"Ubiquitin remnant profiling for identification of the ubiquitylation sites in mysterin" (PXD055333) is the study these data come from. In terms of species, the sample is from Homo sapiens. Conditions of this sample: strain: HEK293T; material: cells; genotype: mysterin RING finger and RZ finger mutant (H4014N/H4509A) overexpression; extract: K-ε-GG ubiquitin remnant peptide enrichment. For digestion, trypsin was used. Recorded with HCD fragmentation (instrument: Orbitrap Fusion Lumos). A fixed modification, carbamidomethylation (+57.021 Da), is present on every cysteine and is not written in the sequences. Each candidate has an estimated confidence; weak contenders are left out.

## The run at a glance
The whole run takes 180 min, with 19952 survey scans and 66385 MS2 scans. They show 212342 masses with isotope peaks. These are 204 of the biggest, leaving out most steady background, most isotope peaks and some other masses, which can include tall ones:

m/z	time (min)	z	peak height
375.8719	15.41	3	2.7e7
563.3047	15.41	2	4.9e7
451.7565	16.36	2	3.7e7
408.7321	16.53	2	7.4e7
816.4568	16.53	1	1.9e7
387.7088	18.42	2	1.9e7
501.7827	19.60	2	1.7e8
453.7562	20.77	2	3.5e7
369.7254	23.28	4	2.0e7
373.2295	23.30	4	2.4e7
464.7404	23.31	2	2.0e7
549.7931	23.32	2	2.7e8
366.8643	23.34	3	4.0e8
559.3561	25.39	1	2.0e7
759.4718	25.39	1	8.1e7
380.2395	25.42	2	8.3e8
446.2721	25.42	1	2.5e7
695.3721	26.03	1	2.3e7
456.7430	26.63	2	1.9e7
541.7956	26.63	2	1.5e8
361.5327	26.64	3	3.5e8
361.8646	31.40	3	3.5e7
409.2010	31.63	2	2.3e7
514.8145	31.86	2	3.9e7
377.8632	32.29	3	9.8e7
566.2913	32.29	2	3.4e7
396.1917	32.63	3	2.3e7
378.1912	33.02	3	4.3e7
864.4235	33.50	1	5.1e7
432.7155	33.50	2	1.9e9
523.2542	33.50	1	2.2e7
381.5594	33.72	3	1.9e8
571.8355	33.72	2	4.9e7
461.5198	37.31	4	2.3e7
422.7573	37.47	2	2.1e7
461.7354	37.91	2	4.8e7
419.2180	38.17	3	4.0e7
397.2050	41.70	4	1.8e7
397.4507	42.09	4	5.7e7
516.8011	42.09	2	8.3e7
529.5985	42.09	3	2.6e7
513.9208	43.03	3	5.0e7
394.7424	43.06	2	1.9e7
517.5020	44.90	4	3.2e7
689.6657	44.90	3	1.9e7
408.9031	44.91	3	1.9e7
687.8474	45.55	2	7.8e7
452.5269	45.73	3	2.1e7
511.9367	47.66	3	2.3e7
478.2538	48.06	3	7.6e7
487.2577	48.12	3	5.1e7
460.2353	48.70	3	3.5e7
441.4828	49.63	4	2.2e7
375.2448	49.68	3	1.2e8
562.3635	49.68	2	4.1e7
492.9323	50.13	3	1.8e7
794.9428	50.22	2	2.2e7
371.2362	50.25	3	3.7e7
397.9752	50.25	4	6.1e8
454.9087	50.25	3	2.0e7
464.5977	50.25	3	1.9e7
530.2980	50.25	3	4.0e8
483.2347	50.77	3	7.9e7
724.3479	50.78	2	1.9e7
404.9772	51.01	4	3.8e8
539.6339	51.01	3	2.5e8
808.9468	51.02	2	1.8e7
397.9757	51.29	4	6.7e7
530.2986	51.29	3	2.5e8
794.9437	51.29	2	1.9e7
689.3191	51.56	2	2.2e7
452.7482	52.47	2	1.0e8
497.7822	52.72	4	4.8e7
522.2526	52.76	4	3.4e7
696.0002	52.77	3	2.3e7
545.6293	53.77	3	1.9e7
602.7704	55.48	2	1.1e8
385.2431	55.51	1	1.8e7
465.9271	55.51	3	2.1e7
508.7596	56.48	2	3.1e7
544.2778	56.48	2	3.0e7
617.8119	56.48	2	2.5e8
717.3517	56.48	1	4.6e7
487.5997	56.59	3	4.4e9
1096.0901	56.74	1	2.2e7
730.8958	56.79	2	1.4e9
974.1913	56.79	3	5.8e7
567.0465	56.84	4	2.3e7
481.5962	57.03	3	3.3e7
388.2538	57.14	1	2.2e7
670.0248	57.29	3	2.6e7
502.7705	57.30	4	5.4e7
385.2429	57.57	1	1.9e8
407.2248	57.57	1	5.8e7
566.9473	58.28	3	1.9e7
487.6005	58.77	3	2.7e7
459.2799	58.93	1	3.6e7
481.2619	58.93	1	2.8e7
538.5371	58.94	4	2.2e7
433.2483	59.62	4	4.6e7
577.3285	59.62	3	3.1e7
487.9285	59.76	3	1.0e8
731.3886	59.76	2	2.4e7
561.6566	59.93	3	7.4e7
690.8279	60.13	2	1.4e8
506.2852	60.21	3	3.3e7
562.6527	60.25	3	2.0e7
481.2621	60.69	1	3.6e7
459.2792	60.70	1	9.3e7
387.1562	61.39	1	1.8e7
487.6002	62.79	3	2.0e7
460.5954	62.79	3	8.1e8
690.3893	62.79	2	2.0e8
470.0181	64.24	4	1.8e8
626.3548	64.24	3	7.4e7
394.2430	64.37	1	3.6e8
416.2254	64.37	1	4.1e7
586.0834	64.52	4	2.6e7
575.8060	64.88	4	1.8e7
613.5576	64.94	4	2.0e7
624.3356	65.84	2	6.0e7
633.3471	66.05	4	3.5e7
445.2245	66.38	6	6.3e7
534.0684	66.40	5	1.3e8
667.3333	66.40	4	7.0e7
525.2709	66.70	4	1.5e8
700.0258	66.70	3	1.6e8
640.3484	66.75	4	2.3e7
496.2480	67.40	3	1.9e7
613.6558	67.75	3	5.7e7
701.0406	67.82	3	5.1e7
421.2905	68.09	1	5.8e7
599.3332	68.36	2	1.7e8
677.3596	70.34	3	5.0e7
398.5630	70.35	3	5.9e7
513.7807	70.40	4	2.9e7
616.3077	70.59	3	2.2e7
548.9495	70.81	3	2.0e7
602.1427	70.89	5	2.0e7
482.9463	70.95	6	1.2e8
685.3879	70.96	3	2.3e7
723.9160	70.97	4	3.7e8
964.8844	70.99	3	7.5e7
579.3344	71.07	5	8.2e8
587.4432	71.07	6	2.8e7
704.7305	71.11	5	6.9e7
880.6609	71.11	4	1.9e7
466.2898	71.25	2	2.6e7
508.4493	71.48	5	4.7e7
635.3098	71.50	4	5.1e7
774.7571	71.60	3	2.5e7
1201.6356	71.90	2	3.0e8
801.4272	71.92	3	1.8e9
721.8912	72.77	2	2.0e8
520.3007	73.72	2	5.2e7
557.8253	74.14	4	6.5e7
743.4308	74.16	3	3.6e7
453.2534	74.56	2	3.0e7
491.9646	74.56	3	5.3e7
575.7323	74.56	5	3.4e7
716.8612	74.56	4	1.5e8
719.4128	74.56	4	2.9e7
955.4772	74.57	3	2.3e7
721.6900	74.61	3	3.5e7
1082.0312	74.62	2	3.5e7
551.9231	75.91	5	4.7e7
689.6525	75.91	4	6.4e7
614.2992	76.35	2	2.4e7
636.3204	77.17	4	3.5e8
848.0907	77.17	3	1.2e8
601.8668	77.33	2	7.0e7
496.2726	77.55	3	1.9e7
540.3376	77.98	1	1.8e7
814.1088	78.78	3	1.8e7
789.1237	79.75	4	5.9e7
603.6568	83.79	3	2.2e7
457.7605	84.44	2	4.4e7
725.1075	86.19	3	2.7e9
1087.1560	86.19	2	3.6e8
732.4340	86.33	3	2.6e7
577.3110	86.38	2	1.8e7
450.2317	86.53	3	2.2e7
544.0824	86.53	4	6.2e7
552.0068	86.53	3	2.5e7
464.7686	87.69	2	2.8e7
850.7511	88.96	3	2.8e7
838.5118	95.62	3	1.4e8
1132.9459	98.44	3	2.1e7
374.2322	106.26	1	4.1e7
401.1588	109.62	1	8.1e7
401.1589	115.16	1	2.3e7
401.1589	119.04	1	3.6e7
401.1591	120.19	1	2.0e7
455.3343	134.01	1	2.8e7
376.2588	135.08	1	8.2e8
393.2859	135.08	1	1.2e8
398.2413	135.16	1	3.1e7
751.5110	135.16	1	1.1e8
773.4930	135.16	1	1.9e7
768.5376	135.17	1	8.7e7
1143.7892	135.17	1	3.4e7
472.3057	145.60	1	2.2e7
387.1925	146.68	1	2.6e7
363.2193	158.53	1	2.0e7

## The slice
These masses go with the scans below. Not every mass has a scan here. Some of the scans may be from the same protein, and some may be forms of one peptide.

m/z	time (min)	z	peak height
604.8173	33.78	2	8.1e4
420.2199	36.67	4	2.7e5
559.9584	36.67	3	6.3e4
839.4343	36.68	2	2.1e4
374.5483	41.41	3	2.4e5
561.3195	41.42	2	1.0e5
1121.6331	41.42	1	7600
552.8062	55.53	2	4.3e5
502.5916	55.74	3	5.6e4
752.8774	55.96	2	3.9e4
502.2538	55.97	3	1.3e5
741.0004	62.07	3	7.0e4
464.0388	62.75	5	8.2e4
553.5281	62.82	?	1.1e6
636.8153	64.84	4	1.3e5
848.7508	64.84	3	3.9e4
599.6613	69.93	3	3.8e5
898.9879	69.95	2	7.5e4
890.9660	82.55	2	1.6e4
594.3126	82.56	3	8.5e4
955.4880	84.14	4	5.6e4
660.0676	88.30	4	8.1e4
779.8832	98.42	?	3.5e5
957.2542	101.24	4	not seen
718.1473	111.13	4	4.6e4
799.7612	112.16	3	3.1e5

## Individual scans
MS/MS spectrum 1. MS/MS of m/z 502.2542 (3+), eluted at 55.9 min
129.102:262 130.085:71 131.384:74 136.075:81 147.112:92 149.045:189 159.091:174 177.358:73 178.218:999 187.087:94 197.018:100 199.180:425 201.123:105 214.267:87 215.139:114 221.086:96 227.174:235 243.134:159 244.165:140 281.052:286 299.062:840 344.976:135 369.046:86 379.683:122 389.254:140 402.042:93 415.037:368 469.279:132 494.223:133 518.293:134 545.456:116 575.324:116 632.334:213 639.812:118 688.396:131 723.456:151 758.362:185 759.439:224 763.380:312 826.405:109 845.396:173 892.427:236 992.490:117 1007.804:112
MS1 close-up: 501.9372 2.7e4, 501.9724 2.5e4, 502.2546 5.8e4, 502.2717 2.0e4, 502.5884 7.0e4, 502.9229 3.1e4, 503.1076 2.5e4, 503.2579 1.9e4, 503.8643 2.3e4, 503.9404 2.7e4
Assigned peaks: 199.180 = a2; 763.380 = y5; 129.102 = y1-H2O; 892.427 = y6; 227.174 = b2; 632.334 = y4; 159.091 = imm. W; 389.254 = y2; 518.293 = y3; 147.112 = y1; 130.085 = y1-NH3
Best candidate: ILEAWEMNEK(+114.04)K
Probability: 0.99

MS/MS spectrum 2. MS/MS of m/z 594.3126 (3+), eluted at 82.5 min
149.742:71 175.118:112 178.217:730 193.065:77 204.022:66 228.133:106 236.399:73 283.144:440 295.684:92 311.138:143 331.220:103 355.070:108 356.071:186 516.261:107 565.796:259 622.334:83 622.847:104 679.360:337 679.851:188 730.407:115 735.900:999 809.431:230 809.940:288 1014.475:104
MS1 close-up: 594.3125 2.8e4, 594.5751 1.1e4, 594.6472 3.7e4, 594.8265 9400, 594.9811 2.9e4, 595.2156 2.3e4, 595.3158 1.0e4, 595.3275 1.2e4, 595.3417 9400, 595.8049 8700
Assigned peaks: 735.900 = y12^2+; 283.144 = a2; 679.360 = y11^2+; 809.940 = y13^2+ iso1; 565.796 = y9^2+; 809.431 = y13^2+; 311.138 = b2; 175.118 = y1; 516.261 = y8^2+; 228.133 = internal-LN; 1014.475 = y8-NH3; 331.220 = y2; 622.334 = y10^2+
Best candidate: YFLNLVLVDEEDRR
Probability: 0.99

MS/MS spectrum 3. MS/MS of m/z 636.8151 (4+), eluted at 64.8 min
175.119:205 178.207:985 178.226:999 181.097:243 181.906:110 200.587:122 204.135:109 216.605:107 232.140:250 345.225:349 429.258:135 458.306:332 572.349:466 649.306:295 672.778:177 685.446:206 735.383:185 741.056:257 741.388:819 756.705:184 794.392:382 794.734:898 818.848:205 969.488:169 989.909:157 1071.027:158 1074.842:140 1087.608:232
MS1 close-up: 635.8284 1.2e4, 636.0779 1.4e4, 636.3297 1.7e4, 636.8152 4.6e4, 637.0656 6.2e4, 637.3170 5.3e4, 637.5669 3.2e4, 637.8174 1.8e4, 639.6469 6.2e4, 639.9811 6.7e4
Assigned peaks: 572.349 = y5; 794.392 = y18^3+; 345.225 = y3; 458.306 = y4; 741.056 = y17^3+; 232.140 = y2; 1087.608 = y8; 685.446 = y6; 175.119 = y1; 672.778 = b10^2+
Best candidate: YCQRPCDNLHLCK(+114.04)LNLLGR
Probability: 0.99

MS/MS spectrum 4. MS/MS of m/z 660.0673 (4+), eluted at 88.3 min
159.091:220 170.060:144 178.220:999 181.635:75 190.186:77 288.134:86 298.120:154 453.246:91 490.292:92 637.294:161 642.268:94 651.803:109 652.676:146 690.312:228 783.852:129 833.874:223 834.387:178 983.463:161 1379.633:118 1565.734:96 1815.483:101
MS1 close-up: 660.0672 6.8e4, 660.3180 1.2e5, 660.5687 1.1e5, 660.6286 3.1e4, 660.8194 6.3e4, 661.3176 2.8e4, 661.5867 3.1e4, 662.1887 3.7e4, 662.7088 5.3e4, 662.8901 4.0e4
Assigned peaks: 690.312 = y11^2+; 833.874 = y13^2+; 159.091 = imm. W; 983.463 = y15^2+; 298.120 = b2-NH3; 1379.633 = y11; 1565.734 = y12; 490.292 = y4
Best candidate: WQMLIGK(+114.04)TWTDFEHMETIEK
Probability: 0.60

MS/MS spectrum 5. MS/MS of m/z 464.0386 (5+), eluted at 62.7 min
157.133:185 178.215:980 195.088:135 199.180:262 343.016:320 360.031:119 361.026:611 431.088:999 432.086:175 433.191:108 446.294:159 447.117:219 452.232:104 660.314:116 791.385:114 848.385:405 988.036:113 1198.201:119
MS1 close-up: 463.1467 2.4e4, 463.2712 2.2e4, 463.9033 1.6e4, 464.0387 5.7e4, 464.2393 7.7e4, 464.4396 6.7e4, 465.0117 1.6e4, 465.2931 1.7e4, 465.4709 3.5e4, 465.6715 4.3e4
Assigned peaks: 848.385 = y7; 199.180 = a2; 660.314 = y5; 452.232 = y3
Best candidate: LLALGHHTPFMHIGMAHNYR
Probability: 0.60

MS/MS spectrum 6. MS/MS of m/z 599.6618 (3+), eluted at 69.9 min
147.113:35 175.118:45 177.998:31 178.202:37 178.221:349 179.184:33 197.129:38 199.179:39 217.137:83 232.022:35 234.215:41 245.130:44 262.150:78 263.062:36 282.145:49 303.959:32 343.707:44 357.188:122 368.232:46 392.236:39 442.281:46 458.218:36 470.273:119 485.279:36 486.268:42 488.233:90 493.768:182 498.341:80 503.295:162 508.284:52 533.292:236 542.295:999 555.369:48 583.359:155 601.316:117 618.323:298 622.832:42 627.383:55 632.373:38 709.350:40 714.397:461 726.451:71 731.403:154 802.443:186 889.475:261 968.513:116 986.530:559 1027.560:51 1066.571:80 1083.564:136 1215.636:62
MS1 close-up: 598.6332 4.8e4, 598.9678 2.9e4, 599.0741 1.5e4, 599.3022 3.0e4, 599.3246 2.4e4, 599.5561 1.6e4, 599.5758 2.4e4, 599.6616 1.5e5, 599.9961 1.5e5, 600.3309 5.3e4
Assigned peaks: 542.295 = y10^2+; 986.530 = y9; 714.397 = b6; 618.323 = y5; 889.475 = y8; 533.292 = y10-H2O^2+; 802.443 = y7; 493.768 = y9^2+; 503.295 = y4; 583.359 = b5; 731.403 = y6; 357.188 = b3; 470.273 = b4; 968.513 = y9-H2O; 217.137 = internal-IM-CO; 1066.571 = b10; 262.150 = y2; 282.145 = internal-PPS; 442.281 = a4; 175.118 = y1; 245.130 = internal-IM; 486.268 = y4-NH3; 485.279 = y4-H2O
Best candidate: GGK(+114.04)IIMPPSALDQLSR
Probability: 0.99

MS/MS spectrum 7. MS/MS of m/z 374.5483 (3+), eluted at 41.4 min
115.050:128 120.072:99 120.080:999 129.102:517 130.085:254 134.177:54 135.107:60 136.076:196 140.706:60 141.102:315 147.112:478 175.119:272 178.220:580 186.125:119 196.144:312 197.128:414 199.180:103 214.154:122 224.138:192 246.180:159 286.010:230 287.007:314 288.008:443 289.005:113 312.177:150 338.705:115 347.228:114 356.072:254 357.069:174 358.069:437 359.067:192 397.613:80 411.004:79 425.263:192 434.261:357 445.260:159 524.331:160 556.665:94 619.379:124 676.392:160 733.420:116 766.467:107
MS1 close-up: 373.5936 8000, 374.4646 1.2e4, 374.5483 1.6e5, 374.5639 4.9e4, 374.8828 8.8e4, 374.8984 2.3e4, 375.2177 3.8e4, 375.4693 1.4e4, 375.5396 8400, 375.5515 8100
Assigned peaks: 120.080 = imm. F; 129.102 = y1-H2O; 147.112 = y1; 434.261 = y4; 130.085 = y1-NH3; 224.138 = b2-H2O; 676.392 = y5; 246.180 = y2; 214.154 = a2; 733.420 = y6; 338.705 = y5^2+; 347.228 = y3
Best candidate: QLFGK(+114.04)STVK
Probability: 0.99

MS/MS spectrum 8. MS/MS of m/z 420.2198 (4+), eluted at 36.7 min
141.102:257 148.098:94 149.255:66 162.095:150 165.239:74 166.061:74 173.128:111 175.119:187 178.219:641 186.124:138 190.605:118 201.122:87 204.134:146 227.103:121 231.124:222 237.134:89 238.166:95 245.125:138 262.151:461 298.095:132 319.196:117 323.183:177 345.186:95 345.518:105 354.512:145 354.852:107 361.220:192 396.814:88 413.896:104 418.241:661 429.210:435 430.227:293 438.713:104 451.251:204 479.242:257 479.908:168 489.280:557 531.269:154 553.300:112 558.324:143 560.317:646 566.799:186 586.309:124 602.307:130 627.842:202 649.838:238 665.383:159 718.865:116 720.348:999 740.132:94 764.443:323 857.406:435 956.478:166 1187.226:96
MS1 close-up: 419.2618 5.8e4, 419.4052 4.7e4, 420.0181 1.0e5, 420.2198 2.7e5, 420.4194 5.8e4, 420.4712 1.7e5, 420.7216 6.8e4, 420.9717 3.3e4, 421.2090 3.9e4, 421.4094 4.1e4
Assigned peaks: 720.348 = y7; 418.241 = y4; 560.317 = y6; 489.280 = y5; 262.151 = y2; 429.210 = y8^2+; 857.406 = y8; 479.242 = y14^3+; 649.838 = y13^2+; 361.220 = y3; 175.119 = y1; 956.478 = y9; 245.125 = y2-NH3; 190.605 = b2^2+; 237.134 = internal-VH
Best candidate: K(+114.04)HGATLVHCAAGVSR
Probability: 0.99

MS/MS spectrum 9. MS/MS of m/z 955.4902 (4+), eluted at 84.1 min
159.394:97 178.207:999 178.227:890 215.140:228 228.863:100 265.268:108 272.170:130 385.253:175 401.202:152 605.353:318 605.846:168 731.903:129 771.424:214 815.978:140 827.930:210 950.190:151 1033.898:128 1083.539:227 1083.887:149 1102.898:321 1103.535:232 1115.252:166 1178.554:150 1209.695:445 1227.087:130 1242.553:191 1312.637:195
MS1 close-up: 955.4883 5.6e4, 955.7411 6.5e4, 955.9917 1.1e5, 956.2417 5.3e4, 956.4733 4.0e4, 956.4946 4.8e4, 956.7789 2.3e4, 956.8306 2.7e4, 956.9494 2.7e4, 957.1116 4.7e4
Assigned peaks: 1209.695 = y10; 605.353 = y10^2+; 215.140 = a2; 1083.539 = y29^3+; 771.424 = y7; 385.253 = y3; 401.202 = b4
Best candidate: EITGIGPSTTTETETIAKYEIMDGAPVK(+114.04)GESIPIR
Probability: 0.60

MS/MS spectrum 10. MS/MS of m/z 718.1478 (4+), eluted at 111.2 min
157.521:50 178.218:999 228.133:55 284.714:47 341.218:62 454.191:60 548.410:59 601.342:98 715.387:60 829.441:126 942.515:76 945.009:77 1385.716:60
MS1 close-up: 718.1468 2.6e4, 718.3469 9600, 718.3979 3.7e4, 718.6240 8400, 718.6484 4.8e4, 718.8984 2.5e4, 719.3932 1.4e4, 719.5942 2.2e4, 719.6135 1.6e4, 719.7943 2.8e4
Assigned peaks: 829.441 = y7; 601.342 = y4; 945.009 = y16^2+; 942.515 = y8; 341.218 = internal-INL; 454.191 = b5-NH3; 715.387 = y6
Best candidate: GADNLVAINLIVQHIQDILNGGPSK(+114.04)R
Probability: 0.60

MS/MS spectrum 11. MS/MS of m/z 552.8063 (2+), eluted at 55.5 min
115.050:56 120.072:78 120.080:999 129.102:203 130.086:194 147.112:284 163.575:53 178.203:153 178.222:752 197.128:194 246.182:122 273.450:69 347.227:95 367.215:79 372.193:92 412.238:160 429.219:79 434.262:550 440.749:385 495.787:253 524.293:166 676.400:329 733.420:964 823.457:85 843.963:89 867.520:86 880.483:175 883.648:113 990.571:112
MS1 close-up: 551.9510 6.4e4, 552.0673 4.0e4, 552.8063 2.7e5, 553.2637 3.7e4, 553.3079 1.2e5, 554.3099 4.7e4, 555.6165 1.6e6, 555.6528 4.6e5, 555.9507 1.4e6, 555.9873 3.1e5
Relative to scan 7, the neutral mass is about 17.03 Da lighter. Recurring here: scan 7's y1, y2, y3, y4, y5 and y6.
Assigned peaks: 120.080 = imm. F; 733.420 = y6; 434.262 = y4; 440.749 = y7^2+; 676.400 = y5; 147.112 = y1; 129.102 = y1-H2O; 130.086 = y1-NH3; 197.128 = a2; 880.483 = y7; 246.182 = y2; 347.227 = y3; 372.193 = b3; 429.219 = b4; 367.215 = y6^2+
Best candidate: (-17.03)-QLFGK(+114.04)STVK
Probability: 0.99

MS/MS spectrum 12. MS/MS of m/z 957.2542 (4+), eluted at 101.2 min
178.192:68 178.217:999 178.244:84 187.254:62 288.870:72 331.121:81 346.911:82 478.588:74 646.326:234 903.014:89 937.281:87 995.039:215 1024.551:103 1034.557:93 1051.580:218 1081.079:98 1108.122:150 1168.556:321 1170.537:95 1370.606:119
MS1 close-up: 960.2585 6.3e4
Assigned peaks: 1168.556 = y9; 646.326 = y5; 1051.580 = b18^2+; 995.039 = b17^2+; 1108.122 = b19^2+; 1370.606 = y11
Best candidate: VLK(+114.04)NHELSGLNKEELAVLLLQSDPFFMPEICK
Probability: 0.30
Close rivals: VLKNHELSGLNK(+114.04)EELAVLLLQSDPFFMPEICK (confidence 0.30)

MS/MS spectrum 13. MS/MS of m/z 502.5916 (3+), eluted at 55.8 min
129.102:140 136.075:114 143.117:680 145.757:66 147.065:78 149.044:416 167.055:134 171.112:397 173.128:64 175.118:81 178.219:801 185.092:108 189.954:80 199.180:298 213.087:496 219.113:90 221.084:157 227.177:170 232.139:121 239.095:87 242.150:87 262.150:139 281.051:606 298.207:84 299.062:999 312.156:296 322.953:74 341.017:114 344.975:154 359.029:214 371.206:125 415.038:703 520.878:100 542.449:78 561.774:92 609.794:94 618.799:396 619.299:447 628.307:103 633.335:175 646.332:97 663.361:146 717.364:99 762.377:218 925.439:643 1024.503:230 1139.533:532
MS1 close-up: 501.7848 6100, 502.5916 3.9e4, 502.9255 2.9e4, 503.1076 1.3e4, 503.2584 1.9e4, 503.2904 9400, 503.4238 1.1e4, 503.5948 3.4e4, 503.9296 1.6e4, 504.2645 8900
Assigned peaks: 143.117 = a2; 925.439 = y6; 1139.533 = y8; 619.299 = y9^2+ iso1; 171.112 = b2; 618.799 = y9^2+; 312.156 = internal-VPD; 1024.503 = y7; 762.377 = y5; 633.335 = y4; 262.150 = y2; 136.075 = imm. Y; 609.794 = y9-H2O^2+; 175.118 = y1
Best candidate: GIVPDVYEK(+114.04)ESR
Probability: 0.99

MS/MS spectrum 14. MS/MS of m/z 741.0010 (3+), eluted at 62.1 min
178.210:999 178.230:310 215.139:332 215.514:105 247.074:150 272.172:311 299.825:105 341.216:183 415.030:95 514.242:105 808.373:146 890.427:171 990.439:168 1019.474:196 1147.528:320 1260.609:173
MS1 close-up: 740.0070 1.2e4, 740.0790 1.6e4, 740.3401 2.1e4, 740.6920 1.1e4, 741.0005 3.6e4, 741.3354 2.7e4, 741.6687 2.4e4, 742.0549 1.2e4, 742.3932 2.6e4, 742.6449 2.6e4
Assigned peaks: 215.139 = a2; 1147.528 = y8; 1019.474 = y7; 341.216 = internal-VLQ; 1260.609 = y9; 890.427 = y6
Best candidate: ELMDEEDVLQECK(+114.04)AQNR
Probability: 0.90

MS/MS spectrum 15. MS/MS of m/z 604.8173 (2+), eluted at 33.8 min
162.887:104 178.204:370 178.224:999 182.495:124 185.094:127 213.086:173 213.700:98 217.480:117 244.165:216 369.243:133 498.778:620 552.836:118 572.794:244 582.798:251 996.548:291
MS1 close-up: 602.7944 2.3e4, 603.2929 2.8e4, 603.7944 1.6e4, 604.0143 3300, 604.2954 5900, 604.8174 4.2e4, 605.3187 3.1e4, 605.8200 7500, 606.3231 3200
Assigned peaks: 498.778 = y9^2+; 996.548 = y9; 244.165 = y2; 213.086 = b2; 185.094 = a2
Best candidate: PDPSK(+114.04)SAPAPK
Probability: 0.60

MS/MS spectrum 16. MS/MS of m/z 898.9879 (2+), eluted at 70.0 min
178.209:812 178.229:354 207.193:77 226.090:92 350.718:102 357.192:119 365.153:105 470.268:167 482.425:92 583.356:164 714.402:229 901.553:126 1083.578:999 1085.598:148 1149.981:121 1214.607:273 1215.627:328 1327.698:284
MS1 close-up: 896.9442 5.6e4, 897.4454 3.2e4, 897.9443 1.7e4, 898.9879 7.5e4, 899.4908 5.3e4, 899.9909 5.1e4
Same neutral mass as scan 6, at another charge and at about the same time. Recurring here: scan 6's b3, b4, b5 and b6.
Assigned peaks: 1083.578 = y10; 1327.698 = y12; 1214.607 = y11; 714.402 = b6; 470.268 = b4; 583.356 = b5; 357.192 = b3
Best candidate: GGK(+114.04)IIMPPSALDQLSR
Probability: 0.90

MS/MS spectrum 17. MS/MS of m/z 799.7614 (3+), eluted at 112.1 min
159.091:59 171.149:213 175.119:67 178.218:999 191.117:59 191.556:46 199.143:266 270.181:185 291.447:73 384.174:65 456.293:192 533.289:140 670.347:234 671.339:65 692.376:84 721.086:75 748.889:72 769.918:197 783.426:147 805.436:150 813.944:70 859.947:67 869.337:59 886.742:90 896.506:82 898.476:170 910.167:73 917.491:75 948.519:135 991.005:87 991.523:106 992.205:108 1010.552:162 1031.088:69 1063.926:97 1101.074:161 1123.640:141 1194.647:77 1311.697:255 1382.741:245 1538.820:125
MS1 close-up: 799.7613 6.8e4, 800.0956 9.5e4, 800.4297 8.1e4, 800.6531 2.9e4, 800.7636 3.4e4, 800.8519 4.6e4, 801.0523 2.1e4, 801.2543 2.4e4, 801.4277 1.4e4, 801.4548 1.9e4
Assigned peaks: 199.143 = b2; 1311.697 = y12; 1382.741 = y13; 670.347 = y6; 171.149 = a2; 769.918 = y15^2+; 270.181 = b3; 898.476 = y17^2+; 1010.552 = y9; 805.436 = y16^2+; 783.426 = y7; 1123.640 = y10; 533.289 = y5; 1538.820 = y15; 991.005 = y19^2+; 896.506 = y8; 175.119 = y1; 159.091 = imm. W
Best candidate: VVAFGQWAGVAGMINILHGMGLR
Probability: 0.99

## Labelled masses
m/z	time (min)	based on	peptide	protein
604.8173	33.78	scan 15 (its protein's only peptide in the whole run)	PDPSK(+114.04)SAPAPK (uncertain)	H2BC26, if the peptide is right (rests on one peptide)
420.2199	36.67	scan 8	K(+114.04)HGATLVHCAAGVSR	DUSP14
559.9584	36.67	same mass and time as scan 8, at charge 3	K(+114.04)HGATLVHCAAGVSR	DUSP14
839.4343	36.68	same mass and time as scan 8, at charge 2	K(+114.04)HGATLVHCAAGVSR	DUSP14
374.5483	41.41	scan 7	QLFGK(+114.04)STVK	DUSP14
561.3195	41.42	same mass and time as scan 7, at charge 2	QLFGK(+114.04)STVK	DUSP14
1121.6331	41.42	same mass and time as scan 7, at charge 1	QLFGK(+114.04)STVK	DUSP14
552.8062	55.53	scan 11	(-17.03)-QLFGK(+114.04)STVK	DUSP14
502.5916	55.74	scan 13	GIVPDVYEK(+114.04)ESR	DUSP14
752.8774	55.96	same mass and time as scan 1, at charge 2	ILEAWEMNEK(+114.04)K	PPP6R3
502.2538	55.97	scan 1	ILEAWEMNEK(+114.04)K	PPP6R3
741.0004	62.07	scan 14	ELMDEEDVLQECK(+114.04)AQNR	PPP6R3
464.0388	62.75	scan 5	LLALGHHTPFMHIGMAHNYR (uncertain)	AASS, if the peptide is right
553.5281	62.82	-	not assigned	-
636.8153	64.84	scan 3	YCQRPCDNLHLCK(+114.04)LNLLGR	ZC3HAV1
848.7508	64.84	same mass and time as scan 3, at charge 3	YCQRPCDNLHLCK(+114.04)LNLLGR	ZC3HAV1
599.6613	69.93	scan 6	GGK(+114.04)IIMPPSALDQLSR	UFD1
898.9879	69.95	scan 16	GGK(+114.04)IIMPPSALDQLSR	UFD1
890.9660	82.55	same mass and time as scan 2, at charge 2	YFLNLVLVDEEDRR	VPS26A
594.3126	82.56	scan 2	YFLNLVLVDEEDRR	VPS26A
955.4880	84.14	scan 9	EITGIGPSTTTETETIAKYEIMDGAPVK(+114.04)GESIPIR (uncertain)	VPS26A, if the peptide is right
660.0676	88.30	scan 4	WQMLIGK(+114.04)TWTDFEHMETIEK (uncertain)	ZC3HAV1, if the peptide is right
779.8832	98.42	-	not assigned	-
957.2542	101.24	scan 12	VLK(+114.04)NHELSGLNKEELAVLLLQSDPFFMPEICK (only a guess)	ZC3HAV1, if the peptide is right
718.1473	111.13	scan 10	GADNLVAINLIVQHIQDILNGGPSK(+114.04)R (uncertain)	UCK2, if the peptide is right
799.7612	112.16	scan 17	VVAFGQWAGVAGMINILHGMGLR	AASS

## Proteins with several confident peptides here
- Scans 1 and 14: 2 peptides of Serine/threonine-protein phosphatase 6 regulatory subunit 3 (PPP6R3, Q5H9R7). These scans cover residues 26-42 and 437-447 of its 873 residues.
- Scans 7, 8, 11 and 13: 3 peptides of Dual specificity protein phosphatase 14 (DUSP14, O95147). These scans cover residues 103-117, 164-172 and 179-190 of its 198 residues.